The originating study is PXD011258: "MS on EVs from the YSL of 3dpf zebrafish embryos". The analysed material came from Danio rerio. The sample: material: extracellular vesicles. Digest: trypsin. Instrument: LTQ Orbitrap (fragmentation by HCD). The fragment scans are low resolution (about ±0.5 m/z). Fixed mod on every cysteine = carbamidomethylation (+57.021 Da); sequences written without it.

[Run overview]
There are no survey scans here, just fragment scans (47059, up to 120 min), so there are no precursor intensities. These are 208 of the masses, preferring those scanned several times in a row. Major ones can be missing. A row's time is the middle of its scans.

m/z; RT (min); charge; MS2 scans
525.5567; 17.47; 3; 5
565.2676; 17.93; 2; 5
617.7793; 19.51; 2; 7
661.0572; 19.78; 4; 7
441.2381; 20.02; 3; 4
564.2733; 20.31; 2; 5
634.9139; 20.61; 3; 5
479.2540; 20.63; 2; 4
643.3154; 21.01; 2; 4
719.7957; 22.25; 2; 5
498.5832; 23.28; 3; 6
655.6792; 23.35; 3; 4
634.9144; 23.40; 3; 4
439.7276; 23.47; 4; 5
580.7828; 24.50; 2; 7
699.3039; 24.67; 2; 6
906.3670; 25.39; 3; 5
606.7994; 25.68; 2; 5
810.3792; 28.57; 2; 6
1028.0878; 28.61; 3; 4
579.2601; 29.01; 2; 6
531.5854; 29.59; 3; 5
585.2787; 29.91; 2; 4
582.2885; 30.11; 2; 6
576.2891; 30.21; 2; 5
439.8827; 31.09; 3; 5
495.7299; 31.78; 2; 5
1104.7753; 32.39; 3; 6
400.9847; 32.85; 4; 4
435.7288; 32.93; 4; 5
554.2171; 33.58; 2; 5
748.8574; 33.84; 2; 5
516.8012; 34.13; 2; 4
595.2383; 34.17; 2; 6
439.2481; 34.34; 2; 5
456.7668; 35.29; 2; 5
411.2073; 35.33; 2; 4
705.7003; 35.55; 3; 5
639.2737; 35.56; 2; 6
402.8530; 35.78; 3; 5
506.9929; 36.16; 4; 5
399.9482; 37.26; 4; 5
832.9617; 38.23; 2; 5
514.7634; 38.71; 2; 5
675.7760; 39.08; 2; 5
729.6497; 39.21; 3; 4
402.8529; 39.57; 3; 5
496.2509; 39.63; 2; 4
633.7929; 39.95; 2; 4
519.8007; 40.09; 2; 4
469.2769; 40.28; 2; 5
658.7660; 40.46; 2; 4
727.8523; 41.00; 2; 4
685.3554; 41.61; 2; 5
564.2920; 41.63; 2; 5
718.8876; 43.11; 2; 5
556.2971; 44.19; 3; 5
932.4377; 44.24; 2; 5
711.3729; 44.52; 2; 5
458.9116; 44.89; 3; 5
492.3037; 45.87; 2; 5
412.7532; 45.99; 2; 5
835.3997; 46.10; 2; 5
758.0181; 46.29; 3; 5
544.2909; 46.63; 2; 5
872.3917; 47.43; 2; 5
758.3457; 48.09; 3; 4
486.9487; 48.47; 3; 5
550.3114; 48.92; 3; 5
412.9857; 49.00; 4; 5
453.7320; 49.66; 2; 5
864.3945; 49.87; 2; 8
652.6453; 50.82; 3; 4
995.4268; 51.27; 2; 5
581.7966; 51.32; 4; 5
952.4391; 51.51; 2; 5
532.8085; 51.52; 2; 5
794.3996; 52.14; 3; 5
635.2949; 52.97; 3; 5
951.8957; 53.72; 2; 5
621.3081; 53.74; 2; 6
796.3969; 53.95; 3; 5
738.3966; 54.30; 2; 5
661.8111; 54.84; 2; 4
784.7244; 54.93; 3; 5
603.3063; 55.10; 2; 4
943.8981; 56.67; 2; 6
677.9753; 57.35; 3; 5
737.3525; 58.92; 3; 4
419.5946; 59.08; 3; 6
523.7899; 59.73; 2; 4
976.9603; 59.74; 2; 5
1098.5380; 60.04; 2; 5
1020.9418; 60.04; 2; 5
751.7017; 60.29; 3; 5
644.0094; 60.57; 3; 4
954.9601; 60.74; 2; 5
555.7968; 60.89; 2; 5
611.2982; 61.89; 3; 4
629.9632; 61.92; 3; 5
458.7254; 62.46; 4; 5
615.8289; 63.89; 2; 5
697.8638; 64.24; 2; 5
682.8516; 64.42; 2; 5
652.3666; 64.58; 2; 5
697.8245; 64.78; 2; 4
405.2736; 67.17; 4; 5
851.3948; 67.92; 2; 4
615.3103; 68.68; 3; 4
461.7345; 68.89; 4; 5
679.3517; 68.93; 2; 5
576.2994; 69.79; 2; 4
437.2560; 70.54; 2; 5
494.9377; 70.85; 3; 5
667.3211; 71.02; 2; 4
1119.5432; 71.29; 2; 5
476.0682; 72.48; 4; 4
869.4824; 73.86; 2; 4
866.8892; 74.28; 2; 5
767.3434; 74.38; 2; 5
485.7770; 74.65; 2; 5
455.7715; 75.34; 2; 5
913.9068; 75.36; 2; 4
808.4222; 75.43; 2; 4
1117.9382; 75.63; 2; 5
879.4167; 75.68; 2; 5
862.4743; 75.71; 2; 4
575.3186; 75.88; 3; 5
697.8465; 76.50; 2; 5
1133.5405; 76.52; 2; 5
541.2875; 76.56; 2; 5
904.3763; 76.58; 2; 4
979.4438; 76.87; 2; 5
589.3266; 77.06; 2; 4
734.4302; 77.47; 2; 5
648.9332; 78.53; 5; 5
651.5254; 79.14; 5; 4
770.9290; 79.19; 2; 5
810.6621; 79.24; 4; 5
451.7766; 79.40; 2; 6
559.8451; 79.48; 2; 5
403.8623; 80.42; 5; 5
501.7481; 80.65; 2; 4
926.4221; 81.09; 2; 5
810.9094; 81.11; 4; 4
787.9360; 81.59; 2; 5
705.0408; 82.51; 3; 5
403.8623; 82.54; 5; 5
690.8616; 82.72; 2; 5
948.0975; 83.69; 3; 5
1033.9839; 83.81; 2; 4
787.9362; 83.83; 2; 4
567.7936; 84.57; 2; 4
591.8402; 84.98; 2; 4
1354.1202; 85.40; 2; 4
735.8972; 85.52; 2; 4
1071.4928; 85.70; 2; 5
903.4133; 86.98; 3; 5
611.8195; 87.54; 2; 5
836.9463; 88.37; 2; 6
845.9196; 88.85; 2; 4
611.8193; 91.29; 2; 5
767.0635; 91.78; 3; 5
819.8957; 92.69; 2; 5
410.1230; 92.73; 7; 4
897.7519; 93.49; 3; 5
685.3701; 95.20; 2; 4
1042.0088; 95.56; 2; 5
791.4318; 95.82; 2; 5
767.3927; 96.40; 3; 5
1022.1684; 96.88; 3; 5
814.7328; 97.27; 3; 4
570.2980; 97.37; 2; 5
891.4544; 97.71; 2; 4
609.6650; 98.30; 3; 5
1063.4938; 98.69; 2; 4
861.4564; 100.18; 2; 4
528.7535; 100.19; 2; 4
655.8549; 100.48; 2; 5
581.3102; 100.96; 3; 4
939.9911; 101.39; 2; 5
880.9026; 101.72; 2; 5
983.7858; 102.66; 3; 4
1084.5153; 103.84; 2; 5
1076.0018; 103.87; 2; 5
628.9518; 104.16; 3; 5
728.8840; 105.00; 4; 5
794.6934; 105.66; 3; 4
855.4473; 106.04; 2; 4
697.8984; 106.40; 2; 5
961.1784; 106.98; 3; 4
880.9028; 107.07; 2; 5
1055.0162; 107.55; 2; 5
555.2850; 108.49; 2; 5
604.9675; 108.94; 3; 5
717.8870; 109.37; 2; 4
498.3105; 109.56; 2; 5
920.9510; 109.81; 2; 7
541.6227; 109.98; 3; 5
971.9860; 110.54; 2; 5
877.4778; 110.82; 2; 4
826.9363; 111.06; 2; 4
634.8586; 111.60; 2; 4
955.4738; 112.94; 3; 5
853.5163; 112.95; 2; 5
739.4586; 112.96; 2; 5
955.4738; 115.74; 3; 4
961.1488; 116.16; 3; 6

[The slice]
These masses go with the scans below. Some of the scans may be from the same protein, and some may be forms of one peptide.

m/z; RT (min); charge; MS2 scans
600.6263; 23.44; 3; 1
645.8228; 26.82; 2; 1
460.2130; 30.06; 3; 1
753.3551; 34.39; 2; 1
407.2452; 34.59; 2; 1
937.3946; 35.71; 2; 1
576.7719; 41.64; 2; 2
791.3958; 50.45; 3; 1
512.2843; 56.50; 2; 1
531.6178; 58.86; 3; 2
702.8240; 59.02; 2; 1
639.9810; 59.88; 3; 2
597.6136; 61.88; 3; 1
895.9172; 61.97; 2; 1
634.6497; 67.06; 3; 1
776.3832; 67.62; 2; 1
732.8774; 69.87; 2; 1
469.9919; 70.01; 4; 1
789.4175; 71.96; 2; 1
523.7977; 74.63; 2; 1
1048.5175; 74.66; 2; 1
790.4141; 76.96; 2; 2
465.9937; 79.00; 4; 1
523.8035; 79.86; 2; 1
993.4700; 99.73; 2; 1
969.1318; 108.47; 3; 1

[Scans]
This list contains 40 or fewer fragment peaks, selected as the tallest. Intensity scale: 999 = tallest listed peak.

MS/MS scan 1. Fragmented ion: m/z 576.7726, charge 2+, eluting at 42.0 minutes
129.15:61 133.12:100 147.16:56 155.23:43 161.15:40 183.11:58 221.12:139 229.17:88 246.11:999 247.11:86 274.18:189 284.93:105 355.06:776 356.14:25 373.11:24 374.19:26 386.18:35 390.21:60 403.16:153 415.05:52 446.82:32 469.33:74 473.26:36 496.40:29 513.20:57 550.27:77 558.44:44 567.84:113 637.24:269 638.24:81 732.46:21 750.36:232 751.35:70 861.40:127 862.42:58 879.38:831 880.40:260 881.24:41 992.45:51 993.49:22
Peak labels: y(1)-H2O at 129.15, a(1) at 133.12, y(1) at 147.16, y(2)-NH3 at 229.17, a(2) or y(2) at 246.11, b(2) at 274.18, y(4)-NH3 at 373.11, y(4) at 390.21, b(3) at 403.16, y(5) at 550.27, parent-H2O++ at 567.84, y(6) at 637.24, y(6) 13C at 638.24, y(7)-H2O at 732.46, y(7) at 750.36, y(7) 13C at 751.35, y(8)-H2O at 861.40, y(8) at 879.38, y(8) 13C at 880.40, y(9) at 992.45, y(9) 13C at 993.49
Top hit: CIELSCGSVK
Chance of being right: 0.99
Source protein: Sodium/potassium-transporting ATPase subunit alpha (atp1a3a, Q6P271)

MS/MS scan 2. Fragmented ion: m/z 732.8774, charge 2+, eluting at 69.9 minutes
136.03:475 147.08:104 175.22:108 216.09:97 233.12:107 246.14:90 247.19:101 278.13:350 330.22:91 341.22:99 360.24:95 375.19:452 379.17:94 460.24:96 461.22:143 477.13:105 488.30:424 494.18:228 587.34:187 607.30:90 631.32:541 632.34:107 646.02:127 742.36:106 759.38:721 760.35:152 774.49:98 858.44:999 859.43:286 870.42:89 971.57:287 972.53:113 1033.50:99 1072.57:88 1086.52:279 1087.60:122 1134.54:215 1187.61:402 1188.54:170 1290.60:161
Peak labels: y(1) at 175.22, y(2) at 246.14, b(2) at 278.13, y(3) at 360.24, b(3) at 379.17, y(4) at 461.22, b(4)-NH3 at 477.13, b(4) at 494.18, b(5) at 607.30, y(6) at 631.32, y(6) 13C at 632.34, y(7)-NH3 at 742.36, y(7) at 759.38, y(7) 13C at 760.35, y(8) at 858.44, y(8) 13C at 859.43, y(9) at 971.57, y(9) 13C at 972.53, y(10) at 1086.52, y(10) 13C at 1087.60, y(11) at 1187.61, y(11) 13C at 1188.54, b(12) at 1290.60
Top hit: YNTDIVQGLTNAR
Chance of being right: 0.99
Source protein: Sodium/potassium-transporting ATPase subunit alpha (atp1a3a, Q6P271)

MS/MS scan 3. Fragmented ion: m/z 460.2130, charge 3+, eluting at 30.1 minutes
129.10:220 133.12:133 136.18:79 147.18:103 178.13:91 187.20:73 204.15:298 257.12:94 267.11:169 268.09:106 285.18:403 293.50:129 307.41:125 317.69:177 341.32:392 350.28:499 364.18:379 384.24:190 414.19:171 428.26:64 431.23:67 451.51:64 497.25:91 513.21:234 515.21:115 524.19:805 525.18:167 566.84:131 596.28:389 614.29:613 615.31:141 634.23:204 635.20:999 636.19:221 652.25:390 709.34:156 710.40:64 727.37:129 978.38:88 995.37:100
Peak labels: y(1)-H2O at 129.10, y(1) at 147.18, y(2)-NH3 at 187.20, y(2) at 204.15, b(4)++ at 257.12, y(3) at 364.18, b(3) at 384.24, b(7)++ at 428.26, b(4) at 513.21, y(4) at 524.19, y(4) 13C at 525.18, y(9)++ at 566.84, b(5)-H2O at 596.28, b(5) at 614.29, b(5) 13C at 615.31, y(5)-NH3 at 635.20, y(5)-NH3 13C at 636.19, y(5) at 652.25, b(6)-H2O at 709.34, b(6)-H2O 13C at 710.40, b(6) at 727.37, y(8)-NH3 at 978.38, y(8) at 995.37
Top hit: VFHETLQCCGK
Chance of being right: 0.99
Source protein: Tetraspanin (cd81a, Q6PFU1)

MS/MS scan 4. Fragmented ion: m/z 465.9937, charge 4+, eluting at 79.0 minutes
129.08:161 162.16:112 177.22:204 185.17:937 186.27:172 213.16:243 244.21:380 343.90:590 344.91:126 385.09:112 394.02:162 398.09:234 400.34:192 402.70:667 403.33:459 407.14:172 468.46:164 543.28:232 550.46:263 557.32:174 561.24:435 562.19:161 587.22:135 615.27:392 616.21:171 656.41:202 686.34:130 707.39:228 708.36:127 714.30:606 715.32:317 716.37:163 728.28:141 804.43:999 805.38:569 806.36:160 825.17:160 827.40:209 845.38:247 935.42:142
Peak labels: y(1)-H2O at 129.08, a(2) at 185.17, b(2) at 213.16, y(2) at 244.21, y(7)++ at 402.70, y(3) at 407.14, y(8)++ at 468.46, y(14)+++ at 550.46, a(6) at 686.34, y(6) at 707.39, y(6) 13C at 708.36, b(6) at 714.30, b(6) 13C at 715.32, b(13)++ at 728.28, y(7) at 804.43, y(7) 13C at 805.38, y(14)++ at 825.17, b(7) at 827.40, y(8) at 935.42
Top hit: VLGFCHLVMPGDKYPK
Chance of being right: 0.99
Source protein: Sodium/potassium-transporting ATPase subunit alpha (atp1a3a, Q6P271)

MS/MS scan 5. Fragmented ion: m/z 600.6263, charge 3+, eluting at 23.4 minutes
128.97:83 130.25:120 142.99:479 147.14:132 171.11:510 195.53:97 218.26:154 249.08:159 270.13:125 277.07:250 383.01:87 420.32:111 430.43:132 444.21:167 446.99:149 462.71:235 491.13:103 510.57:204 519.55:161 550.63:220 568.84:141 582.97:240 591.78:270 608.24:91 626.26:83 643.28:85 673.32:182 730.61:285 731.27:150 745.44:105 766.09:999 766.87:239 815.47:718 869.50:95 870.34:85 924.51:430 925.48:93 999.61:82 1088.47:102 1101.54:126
Peak labels: a(2) at 142.99, y(1) at 147.14, b(2) at 171.11, y(2) at 218.26, b(3) at 270.13, y(4) at 444.21, y(12)++ at 608.24, y(6)-NH3 at 626.26, y(6) or b(13)++ at 643.28, y(13)++ at 673.32, y(14)++ at 730.61, y(15)++ at 766.09, y(16)++ at 815.47, y(8) at 869.50
Top hit: AVVADEDGSSPEKAPEAK
Chance of being right: 0.99
Source protein: Uncharacterized protein trdn isoform X1 (trdn, A0AB32TCM8)

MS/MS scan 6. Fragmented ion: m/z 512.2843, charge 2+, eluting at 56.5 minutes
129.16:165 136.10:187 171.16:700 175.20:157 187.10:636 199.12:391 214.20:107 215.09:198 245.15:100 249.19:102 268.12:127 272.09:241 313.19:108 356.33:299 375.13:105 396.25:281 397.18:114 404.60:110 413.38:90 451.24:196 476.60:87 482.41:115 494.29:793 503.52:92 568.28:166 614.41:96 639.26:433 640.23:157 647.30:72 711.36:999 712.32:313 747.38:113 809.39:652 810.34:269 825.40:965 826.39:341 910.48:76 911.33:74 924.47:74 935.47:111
Peak labels: imm(Y) at 136.10, a(2) at 171.16, y(1) at 175.20, b(2) at 199.12, b(3) at 313.19, y(5)++ at 356.33, y(6)++ at 413.38, y(3) at 451.24, parent-H2O++ at 503.52, y(4) at 614.41, y(5) at 711.36, y(5) 13C at 712.32, y(6) at 825.40, y(6) 13C at 826.39, y(7) at 924.47
Top hit: VVNPYYLR
Chance of being right: 0.99
Source protein: 5'-AMP-activated protein kinase catalytic subunit alpha-1 (prkaa1, A5WUM0)

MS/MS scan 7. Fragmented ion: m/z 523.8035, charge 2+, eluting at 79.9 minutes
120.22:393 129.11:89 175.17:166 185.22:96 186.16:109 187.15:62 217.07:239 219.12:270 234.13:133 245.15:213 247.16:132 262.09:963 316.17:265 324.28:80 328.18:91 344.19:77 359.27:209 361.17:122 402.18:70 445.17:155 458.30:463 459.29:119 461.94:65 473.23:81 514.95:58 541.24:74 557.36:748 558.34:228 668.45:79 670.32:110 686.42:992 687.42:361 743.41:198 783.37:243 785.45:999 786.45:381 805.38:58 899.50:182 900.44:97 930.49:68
Peak labels: none made
Top hit: no peptide assigned

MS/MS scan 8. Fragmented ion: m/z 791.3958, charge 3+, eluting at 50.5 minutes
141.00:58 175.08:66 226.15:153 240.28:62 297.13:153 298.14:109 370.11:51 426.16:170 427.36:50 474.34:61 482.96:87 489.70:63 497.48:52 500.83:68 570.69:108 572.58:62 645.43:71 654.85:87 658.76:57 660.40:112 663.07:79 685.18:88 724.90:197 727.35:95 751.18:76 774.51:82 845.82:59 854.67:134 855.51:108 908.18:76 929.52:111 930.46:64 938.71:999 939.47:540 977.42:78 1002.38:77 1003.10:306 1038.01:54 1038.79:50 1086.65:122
Peak labels: y(1) at 175.08, b(5) at 426.16, b(5) 13C at 427.36, b(6) at 497.48, y(22)+++ at 724.90, y(16)++ at 854.67, y(18)-H2O++ at 929.52, y(18)++ at 938.71, y(20)++ at 1002.38, y(21)++ at 1038.01, y(22)++ at 1086.65
Top hit: [Acetyl]-SAPAGAPAPEGGNQAPPNLTSNRR
Chance of being right: 0.90
Source protein: Vesicle-associated membrane protein 2 (vamp2, Q7SZZ5)

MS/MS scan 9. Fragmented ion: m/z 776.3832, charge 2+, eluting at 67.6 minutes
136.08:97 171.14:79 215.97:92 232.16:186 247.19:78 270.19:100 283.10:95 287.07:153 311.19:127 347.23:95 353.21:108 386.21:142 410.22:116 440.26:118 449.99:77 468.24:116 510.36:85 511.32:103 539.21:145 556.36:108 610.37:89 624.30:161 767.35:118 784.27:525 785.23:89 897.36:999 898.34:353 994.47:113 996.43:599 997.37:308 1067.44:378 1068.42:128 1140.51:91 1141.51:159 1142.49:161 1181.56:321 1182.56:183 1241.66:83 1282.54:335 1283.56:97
Peak labels: imm(Y) at 136.08, b(2) at 171.14, y(2) at 232.16, b(3) at 270.19, y(3) at 347.23, b(4)-H2O at 353.21, y(7)-H2O++ at 440.26, b(5)-NH3 at 468.24, y(4) at 510.36, b(6)-NH3 at 539.21, b(6) at 556.36, y(5) at 624.30, parent-H2O++ at 767.35, y(6) at 784.27, y(6) 13C at 785.23, y(7) at 897.36, y(7) 13C at 898.34, y(8) at 996.43, y(8) 13C at 997.37, y(9) at 1067.44, y(9) 13C at 1068.42, y(10) at 1181.56, y(10) 13C at 1182.56, y(11) at 1282.54, y(11) 13C at 1283.56
Top hit: LGVTNAVICNYDGR
Chance of being right: 0.99
Source protein: 28S rRNA (Cytosine(4447)-C(5))-methyltransferase (nop2, A0A8M1P6F7)

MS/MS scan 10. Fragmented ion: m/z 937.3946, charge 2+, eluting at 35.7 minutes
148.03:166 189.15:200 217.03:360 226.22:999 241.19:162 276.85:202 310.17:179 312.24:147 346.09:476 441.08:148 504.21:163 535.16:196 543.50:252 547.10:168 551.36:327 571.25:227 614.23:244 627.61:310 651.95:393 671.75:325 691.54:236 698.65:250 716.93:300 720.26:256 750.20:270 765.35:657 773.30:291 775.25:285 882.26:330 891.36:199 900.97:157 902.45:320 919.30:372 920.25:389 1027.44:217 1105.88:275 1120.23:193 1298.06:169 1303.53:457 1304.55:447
Peak labels: y(1) at 148.03, a(2) at 189.15, b(2) at 217.03, b(3) at 346.09, y(4) at 535.16, b(5) at 571.25, b(8) at 882.26, y(11) at 1303.53, y(11) 13C at 1304.55
Top hit: TDEPQPDVKEEAEEEE
Chance of being right: 0.90
Source protein: Calnexin (canx, F1QKS4)

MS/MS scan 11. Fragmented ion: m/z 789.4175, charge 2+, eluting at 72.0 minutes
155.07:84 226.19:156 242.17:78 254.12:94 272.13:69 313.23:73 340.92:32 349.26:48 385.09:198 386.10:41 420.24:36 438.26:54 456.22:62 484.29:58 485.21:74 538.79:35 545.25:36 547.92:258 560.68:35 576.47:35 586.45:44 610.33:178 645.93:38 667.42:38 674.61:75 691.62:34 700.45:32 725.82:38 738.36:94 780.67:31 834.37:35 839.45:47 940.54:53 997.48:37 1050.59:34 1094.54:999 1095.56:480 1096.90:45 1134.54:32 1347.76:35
Peak labels: y(2)-H2O at 254.12, y(2) at 272.13, b(4) at 385.09, b(4) 13C at 386.10, y(8)++ at 420.24, a(5) at 456.22, b(5) at 484.29, y(11)-H2O++ at 538.79, y(11)++ at 547.92, y(5) at 610.33, y(7) at 738.36, y(8) at 839.45, y(9) at 940.54, y(10) at 997.48, y(11) at 1094.54, y(11) 13C at 1095.56, y(14) at 1347.76
Top hit: [Acetyl]-TSPGVPGTTGAPLQPR
Chance of being right: 0.99
Source protein: Host cell factor 1a isoform X1 (hcfc1a, A0AC58GQX8)

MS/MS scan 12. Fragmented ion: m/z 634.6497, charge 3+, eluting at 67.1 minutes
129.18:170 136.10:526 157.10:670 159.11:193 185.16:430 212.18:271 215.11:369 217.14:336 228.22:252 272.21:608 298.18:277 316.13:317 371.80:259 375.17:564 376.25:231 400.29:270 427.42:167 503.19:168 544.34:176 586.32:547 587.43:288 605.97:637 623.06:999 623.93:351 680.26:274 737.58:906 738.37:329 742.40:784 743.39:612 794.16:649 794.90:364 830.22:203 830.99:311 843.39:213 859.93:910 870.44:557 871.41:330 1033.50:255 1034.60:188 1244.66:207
Peak labels: imm(Y) at 136.10, a(2) or y(1)-H2O at 157.10, imm(W) at 159.11, b(2) at 185.16, y(2) at 272.21, b(3)-H2O at 298.18, b(3) at 316.13, y(6)++ at 371.80, y(3) at 400.29, b(5) at 544.34, y(4) at 586.32, y(15)+++ at 605.97, y(10)++ at 623.06, y(11)++ at 680.26, y(12)++ at 737.58, y(6) at 742.40, y(13)++ at 794.16, y(7) at 870.44, y(7) 13C at 871.41, y(8) at 1033.50, y(8) 13C at 1034.60, y(10) at 1244.66
Top hit: SPMIDNPNYQGVWKPR
Chance of being right: 0.99
Source protein: Calnexin (canx, F1QKS4)

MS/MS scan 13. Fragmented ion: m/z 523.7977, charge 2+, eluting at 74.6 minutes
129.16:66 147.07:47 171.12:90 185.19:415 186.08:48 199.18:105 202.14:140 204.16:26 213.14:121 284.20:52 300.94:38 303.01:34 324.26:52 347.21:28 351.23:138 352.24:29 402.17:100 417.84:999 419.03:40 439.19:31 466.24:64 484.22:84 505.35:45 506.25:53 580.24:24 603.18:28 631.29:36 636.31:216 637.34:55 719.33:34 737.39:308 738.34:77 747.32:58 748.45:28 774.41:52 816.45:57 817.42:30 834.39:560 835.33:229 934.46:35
Peak labels: y(1)-H2O at 129.16, y(1) at 147.07, a(2) at 185.19, y(2) at 204.16, b(2) at 213.14, y(3) at 351.23, y(3) 13C at 352.24, y(8)++ at 417.84, y(4) at 466.24, y(6) at 636.31, y(6) 13C at 637.34, y(7)-H2O at 719.33, y(7) at 737.39, y(7) 13C at 738.34, y(8)-H2O at 816.45, y(8) at 834.39, y(8) 13C at 835.33
Top hit: LVPTGLDFGK
Chance of being right: 0.99
Source protein: 28S rRNA (Cytosine(4447)-C(5))-methyltransferase (nop2, A0A8M1P6F7)

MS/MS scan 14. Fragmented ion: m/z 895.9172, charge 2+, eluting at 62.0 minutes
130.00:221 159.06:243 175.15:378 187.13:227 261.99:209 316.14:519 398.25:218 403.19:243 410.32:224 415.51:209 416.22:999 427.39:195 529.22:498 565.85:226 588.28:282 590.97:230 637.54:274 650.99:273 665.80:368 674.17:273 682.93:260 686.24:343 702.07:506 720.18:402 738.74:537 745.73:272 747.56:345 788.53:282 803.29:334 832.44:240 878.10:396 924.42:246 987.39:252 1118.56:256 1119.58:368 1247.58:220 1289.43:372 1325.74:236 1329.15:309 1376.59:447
Peak labels: y(1)-NH3 at 130.00, y(2) at 261.99, b(2) at 316.14, y(4)-H2O or b(3)-NH3 at 398.25, y(4) at 416.22, y(5) at 529.22, y(13)++ at 738.74, y(14)++ at 803.29, y(9) at 987.39, y(10) at 1118.56, y(11) at 1247.58, y(12) at 1376.59
Top hit: WEVEEMQDSKLPGDK
Chance of being right: 0.99
Source protein: Calnexin (canx, F1QKS4)

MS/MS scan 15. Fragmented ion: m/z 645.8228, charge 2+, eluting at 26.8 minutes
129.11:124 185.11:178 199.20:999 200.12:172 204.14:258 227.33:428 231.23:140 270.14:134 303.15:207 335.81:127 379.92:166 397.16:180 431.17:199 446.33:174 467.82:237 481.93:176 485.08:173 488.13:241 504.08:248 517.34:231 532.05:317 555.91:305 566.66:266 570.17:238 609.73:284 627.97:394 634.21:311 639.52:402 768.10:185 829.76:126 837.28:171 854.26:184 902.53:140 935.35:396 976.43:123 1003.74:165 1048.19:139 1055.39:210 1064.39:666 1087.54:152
Peak labels: y(1)-H2O at 129.11, a(2) at 199.20, y(2) at 204.14, y(3) at 303.15, y(4) at 431.17, b(4) at 485.08, y(5) at 532.05, y(8) at 935.35, y(9) at 1064.39, b(9) at 1087.54
Top hit: IIEECNTQVGK
Chance of being right: 0.99
Source protein: Rho guanine nucleotide exchange factor 5 isoform X1 (arhgef15b, A0A8M3BE83)

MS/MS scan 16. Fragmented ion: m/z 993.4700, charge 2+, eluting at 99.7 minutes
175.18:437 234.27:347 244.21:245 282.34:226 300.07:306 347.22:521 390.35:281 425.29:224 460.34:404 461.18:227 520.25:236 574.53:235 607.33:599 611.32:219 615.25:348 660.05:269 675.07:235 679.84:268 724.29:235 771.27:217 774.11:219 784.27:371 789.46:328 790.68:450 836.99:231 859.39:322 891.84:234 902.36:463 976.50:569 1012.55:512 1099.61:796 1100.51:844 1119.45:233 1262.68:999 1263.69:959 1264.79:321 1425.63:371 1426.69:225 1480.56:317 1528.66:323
Peak labels: y(2) at 234.27, b(3) at 300.07, y(3) at 347.22, y(4) at 460.34, y(5) at 607.33, b(6) at 724.29, a(7) at 859.39, y(8) at 1012.55, y(9) at 1099.61, b(9)-H2O at 1119.45, y(10) at 1262.68, y(10) 13C at 1263.69, y(11) at 1425.63, y(11) 13C at 1426.69
Top hit: ADLCTYYSYNQFLISK
Chance of being right: 0.99
Source protein: 28S rRNA (Cytosine(4447)-C(5))-methyltransferase (nop2, A0A8M1P6F7)

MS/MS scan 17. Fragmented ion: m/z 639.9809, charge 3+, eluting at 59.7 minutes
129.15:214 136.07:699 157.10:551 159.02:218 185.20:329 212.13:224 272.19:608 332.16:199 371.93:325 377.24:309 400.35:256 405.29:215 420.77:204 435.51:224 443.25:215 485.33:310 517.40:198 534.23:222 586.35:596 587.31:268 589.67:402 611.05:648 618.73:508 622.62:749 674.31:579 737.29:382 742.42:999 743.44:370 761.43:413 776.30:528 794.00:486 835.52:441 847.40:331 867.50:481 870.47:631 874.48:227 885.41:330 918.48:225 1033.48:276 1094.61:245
Against scan 12, this peptide measures about 15.99 Da heavier. The peaks in common include scan 12's y(4), y(6), y(6)++, y(7), y(8), y(10)++, y(12)++ and y(13)++. Moved by the same mass, divided by the ion's charge: that scan's b(3) to 332.16, y(15)+++ to 611.05.
Peak labels: imm(Y) at 136.07, a(2) or y(1)-H2O at 157.10, imm(W) at 159.02, b(2) at 185.20, y(2) at 272.19, b(3) at 332.16, y(6)++ at 371.93, y(3) at 400.35, b(8)++ at 443.25, y(8)++ at 517.40, y(4) at 586.35, y(4) 13C at 587.31, y(15)+++ at 611.05, y(10)++ at 622.62, b(6) at 674.31, y(12)++ at 737.29, y(6) at 742.42, y(6) 13C at 743.44, y(13)++ at 794.00, y(14)++ at 867.50, y(7) at 870.47, b(8) at 885.41, y(8) at 1033.48
Top hit: SPM[Oxidation]IDNPNYQGVWKPR
Chance of being right: 0.99
Source protein: Calnexin (canx, F1QKS4)

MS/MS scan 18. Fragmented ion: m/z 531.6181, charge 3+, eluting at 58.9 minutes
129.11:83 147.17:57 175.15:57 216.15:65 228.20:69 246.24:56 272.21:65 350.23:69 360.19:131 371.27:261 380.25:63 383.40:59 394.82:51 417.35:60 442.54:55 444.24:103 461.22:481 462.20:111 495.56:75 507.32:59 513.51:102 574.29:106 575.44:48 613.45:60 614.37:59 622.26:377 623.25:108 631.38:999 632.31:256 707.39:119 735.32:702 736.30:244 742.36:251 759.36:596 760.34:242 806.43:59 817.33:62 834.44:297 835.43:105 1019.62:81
Relative to scan 2, this peptide measures about 128.09 Da heavier. Recurring here: scan 2's y(1), y(2), y(3), y(4), y(6) and y(7). Shifted by that mass: scan 2's b(3) to 507.32 (b(4) here), b(4) to 622.26 (b(5) here), b(5) to 735.32 (b(6) here).
Peak labels: y(1) at 175.15, y(2)-H2O at 228.20, y(2) at 246.24, y(3) at 360.19, y(7)-H2O++ at 371.27, y(7)++ at 380.25, y(4)-NH3 at 444.24, y(4) at 461.22, y(4) 13C at 462.20, b(4) at 507.32, y(5) at 574.29, y(5) 13C at 575.44, y(6)-H2O at 613.45, b(5) at 622.26, b(5) 13C at 623.25, y(6) at 631.38, y(6) 13C at 632.31, a(6) at 707.39, b(6) at 735.32, b(6) 13C at 736.30, y(7)-NH3 at 742.36, y(7) at 759.36, y(7) 13C at 760.34, b(7)-NH3 at 817.33, b(7) at 834.44, b(7) 13C at 835.43, b(9) at 1019.62
Top hit: KYNTDIVQGLTNAR
Chance of being right: 0.99
Source protein: Sodium/potassium-transporting ATPase subunit alpha (atp1a3a, Q6P271)

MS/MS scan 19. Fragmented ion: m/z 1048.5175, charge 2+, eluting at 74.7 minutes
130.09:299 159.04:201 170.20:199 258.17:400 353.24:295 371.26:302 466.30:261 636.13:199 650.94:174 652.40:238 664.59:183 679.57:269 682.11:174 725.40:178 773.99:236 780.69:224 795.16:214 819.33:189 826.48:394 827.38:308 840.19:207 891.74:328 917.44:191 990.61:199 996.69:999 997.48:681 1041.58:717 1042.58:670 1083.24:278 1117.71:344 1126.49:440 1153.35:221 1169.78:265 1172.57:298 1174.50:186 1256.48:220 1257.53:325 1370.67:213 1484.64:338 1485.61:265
Peak labels: b(2) at 258.17, b(3)-H2O at 353.24, b(3) at 371.26, b(4)-H2O at 466.30, y(10) at 1041.58, y(11) at 1169.78, y(12) at 1256.48, y(14) at 1484.64, y(14) 13C at 1485.61
Top hit: EQIIQDLSQPGISGDNPER
Chance of being right: 0.90
Source protein: UDP-glucose 6-dehydrogenase (ugdh, A8WGP7)

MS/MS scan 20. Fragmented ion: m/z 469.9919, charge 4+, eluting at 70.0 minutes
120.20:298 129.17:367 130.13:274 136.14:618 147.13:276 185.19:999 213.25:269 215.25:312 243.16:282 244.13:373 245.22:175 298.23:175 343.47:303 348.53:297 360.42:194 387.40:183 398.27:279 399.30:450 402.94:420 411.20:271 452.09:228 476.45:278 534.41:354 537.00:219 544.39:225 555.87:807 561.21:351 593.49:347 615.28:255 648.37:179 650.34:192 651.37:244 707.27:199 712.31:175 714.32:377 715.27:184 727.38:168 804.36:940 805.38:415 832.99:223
Relative to scan 4, the neutral mass is about 15.99 Da heavier. Shared peaks include scan 4's b(2), b(6), y(2), y(6), y(7) and y(7)++. Shifted by that mass, divided by the ion's charge: that scan's y(8)++ to 476.45, y(14)++ to 832.99, y(14)+++ to 555.87.
Peak labels: imm(F) at 120.20, y(1)-H2O at 129.17, imm(Y) at 136.14, y(1) at 147.13, a(2) at 185.19, b(2) at 213.25, y(2) at 244.13, y(7)++ at 402.94, y(8)++ at 476.45, y(14)+++ at 555.87, y(15)+++ at 593.49, y(5) at 650.34, y(6) at 707.27, b(6) at 714.32, b(6) 13C at 715.27, y(7) at 804.36, y(7) 13C at 805.38, y(14)++ at 832.99
Top hit: VLGFCHLVM[Oxidation]PGDKYPK
Chance of being right: 0.99
Source protein: Sodium/potassium-transporting ATPase subunit alpha (atp1a3a, Q6P271)

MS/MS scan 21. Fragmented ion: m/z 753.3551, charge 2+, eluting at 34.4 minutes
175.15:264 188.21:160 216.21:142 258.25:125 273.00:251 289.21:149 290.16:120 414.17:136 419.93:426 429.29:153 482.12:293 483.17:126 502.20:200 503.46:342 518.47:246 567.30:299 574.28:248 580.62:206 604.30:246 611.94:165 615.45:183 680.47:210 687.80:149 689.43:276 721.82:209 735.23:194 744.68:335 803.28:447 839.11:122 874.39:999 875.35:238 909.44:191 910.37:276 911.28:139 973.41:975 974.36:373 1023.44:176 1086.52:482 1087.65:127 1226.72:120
Peak labels: y(1) at 175.15, a(2) at 188.21, b(2) at 216.21, b(3) at 273.00, b(4) at 419.93, y(4) at 503.46, y(5) at 574.28, a(6) at 604.30, b(6)-NH3 at 615.45, y(6) at 689.43, parent-H2O++ at 744.68, y(7) at 803.28, y(8) at 874.39, y(8) 13C at 875.35, y(9) at 973.41, y(9) 13C at 974.36, y(10) at 1086.52, y(10) 13C at 1087.65
Top hit: NTGM[Oxidation]IVANDANVDR
Chance of being right: 0.99
Source protein: 28S rRNA (Cytosine(4447)-C(5))-methyltransferase (nop2, A0A8M1P6F7)

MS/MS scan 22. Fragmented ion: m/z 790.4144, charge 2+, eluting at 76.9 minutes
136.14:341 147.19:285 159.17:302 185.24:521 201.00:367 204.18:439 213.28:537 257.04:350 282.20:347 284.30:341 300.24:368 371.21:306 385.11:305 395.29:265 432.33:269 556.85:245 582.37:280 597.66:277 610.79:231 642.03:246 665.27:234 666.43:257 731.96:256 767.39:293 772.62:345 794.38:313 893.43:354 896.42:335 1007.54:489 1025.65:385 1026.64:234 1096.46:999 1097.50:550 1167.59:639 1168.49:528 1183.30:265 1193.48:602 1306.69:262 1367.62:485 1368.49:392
Peak labels: imm(Y) at 136.14, y(1) at 147.19, a(2) at 185.24, y(2) at 204.18, b(2) at 213.28, b(3)-H2O at 282.20, b(3) at 300.24, b(4)-H2O at 395.29, y(4) at 432.33, y(6) at 666.43, y(14)-H2O++ at 731.96, y(7) at 767.39, y(8) at 896.42, y(9) at 1025.65, y(9) 13C at 1026.64, y(10) at 1096.46, y(10) 13C at 1097.50, y(11) at 1167.59, y(11) 13C at 1168.49, y(13) at 1367.62, y(13) 13C at 1368.49
Top hit: VLSLAAEETYAVEGK
Chance of being right: 0.99
Source protein: Popeye domain-containing 2 (popdc2, Q6JWV8)

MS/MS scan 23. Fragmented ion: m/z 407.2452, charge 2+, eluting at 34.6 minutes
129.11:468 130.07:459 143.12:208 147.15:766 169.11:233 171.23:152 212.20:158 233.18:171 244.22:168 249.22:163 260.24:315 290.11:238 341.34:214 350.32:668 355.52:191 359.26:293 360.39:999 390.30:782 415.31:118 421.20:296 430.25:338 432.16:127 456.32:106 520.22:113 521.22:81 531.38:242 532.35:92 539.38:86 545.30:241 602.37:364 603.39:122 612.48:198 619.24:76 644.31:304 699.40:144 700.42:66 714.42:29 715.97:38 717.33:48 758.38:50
Peak labels: y(1)-H2O at 129.11, y(1) at 147.15, b(2) at 212.20, y(2) at 260.24, y(3)-H2O or y(7)-H2O++ at 341.34, y(7)++ at 350.32, y(3) at 359.26, y(4) at 430.25, y(5) at 531.38, y(5) 13C at 532.35, y(6) at 602.37, y(6) 13C at 603.39, y(7) at 699.40, y(7) 13C at 700.42
Top hit: NPATAVLK
Chance of being right: 0.99
Source protein: Tetraspanin (cd81a, Q6PFU1)

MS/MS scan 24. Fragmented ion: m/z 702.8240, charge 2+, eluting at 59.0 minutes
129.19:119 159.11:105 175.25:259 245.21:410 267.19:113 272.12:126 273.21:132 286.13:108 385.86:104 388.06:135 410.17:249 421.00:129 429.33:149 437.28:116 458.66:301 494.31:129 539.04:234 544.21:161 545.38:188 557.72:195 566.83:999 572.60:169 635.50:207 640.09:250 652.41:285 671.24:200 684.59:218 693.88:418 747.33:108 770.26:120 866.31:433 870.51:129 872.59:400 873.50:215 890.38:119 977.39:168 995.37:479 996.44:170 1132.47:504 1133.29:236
Against scan 3, the neutral mass is about 26.02 Da heavier. Recurring here: scan 3's y(8) and y(9)++. Shifted by that mass: scan 3's b(3) to 410.17.
Peak labels: a(2) at 245.21, b(2) at 273.21, b(3) at 410.17, y(9)-H2O++ at 557.72, y(9)++ at 566.83, parent-H2O++ at 693.88, y(7) at 866.31, y(8)-H2O at 977.39, y(8) at 995.37, y(8) 13C at 996.44, y(9) at 1132.47, y(9) 13C at 1133.29
Top hit: [Delta:H(2)C(2)]-VFHETLQCCGK
Chance of being right: 0.85
Source protein: Tetraspanin (cd81a, Q6PFU1)

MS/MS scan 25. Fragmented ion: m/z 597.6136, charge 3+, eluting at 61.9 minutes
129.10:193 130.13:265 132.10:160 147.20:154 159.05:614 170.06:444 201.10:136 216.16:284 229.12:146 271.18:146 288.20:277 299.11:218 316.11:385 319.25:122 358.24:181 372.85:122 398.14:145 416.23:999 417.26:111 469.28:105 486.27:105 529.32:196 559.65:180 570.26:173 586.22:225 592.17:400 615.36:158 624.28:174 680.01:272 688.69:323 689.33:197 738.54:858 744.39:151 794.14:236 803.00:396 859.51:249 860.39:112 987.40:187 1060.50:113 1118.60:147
The same neutral mass as scan 14, in a different charge state and at about the same time. The peaks in common include that scan's b(2), y(4), y(5), y(9), y(10), y(13)++ and y(14)++.
Peak labels: y(1)-H2O at 129.10, y(1)-NH3 at 130.13, y(1) at 147.20, imm(W) at 159.05, a(2) at 288.20, b(2) at 316.11, y(3) at 319.25, y(7)++ at 372.85, y(4)-H2O or b(3)-NH3 at 398.14, y(4) at 416.23, y(4) 13C at 417.26, y(5) at 529.32, y(10)++ at 559.65, y(11)-H2O++ at 615.36, y(11)++ at 624.28, y(12)++ or b(11)++ at 688.69, y(13)++ at 738.54, y(7) at 744.39, y(14)++ at 803.00, y(8) at 859.51, y(8) 13C at 860.39, y(9) at 987.40, y(10) at 1118.60
Top hit: WEVEEMQDSKLPGDK
Chance of being right: 0.99
Source protein: Calnexin (canx, F1QKS4)

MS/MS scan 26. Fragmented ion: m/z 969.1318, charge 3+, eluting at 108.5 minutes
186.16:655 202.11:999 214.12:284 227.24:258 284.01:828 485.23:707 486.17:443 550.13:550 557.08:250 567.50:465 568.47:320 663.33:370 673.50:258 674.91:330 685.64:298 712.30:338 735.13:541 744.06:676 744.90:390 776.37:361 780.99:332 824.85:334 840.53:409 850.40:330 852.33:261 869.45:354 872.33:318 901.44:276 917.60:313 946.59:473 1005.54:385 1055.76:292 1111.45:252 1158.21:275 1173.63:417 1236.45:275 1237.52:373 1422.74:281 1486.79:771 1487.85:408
Peak labels: none made
Top hit: unknown

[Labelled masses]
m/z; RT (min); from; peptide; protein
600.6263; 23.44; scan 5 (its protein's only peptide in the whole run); AVVADEDGSSPEKAPEAK; trdn (rests on one peptide)
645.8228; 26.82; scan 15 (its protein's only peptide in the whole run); IIEECNTQVGK; arhgef15b (rests on one peptide)
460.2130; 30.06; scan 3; VFHETLQCCGK; cd81a
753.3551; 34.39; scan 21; NTGM[Oxidation]IVANDANVDR; nop2
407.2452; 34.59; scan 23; NPATAVLK; cd81a
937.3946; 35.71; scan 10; TDEPQPDVKEEAEEEE; canx
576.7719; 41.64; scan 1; CIELSCGSVK; atp1a3a
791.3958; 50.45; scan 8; [Acetyl]-SAPAGAPAPEGGNQAPPNLTSNRR; vamp2
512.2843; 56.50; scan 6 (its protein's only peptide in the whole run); VVNPYYLR; prkaa1 (rests on one peptide)
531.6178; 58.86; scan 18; KYNTDIVQGLTNAR; atp1a3a
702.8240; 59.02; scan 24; [Delta:H(2)C(2)]-VFHETLQCCGK; cd81a
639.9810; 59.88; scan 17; SPM[Oxidation]IDNPNYQGVWKPR; canx
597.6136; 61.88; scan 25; WEVEEMQDSKLPGDK; canx
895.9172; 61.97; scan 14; WEVEEMQDSKLPGDK; canx
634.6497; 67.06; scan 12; SPMIDNPNYQGVWKPR; canx
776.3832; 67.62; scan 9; LGVTNAVICNYDGR; nop2
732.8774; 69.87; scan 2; YNTDIVQGLTNAR; atp1a3a
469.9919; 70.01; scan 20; VLGFCHLVM[Oxidation]PGDKYPK; atp1a3a
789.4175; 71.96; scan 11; [Acetyl]-TSPGVPGTTGAPLQPR; hcfc1a
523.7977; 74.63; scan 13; LVPTGLDFGK; nop2
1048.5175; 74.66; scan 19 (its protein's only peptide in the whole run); EQIIQDLSQPGISGDNPER; ugdh (rests on one peptide)
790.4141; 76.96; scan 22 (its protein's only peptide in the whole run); VLSLAAEETYAVEGK; popdc2 (rests on one peptide)
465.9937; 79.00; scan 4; VLGFCHLVMPGDKYPK; atp1a3a
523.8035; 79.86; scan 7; unassigned; -
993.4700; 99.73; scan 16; ADLCTYYSYNQFLISK; nop2
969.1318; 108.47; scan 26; unassigned; -

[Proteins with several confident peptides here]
- Scans 1, 2, 4, 18 and 20: 4 peptides of Sodium/potassium-transporting ATPase subunit alpha (atp1a3a, Q6P271). These scans cover residues 54-67, 459-468 and 552-567 of its 1023 residues.
- Scans 3, 23 and 24: 2 peptides of Tetraspanin (cd81a, Q6PFU1). These scans cover residues 145-163 of its 236 residues.
- Scans 9, 13, 16 and 21: 4 peptides of 28S rRNA (Cytosine(4447)-C(5))-methyltransferase (nop2, A0A8M1P6F7). These scans cover residues 270-285, 406-419, 430-443 and 537-546 of its 739 residues.
- Scans 10, 12, 14, 17 and 25: 3 peptides of Calnexin (canx, F1QKS4). These scans cover residues 112-126, 393-408 and 528-543 of its 600 residues.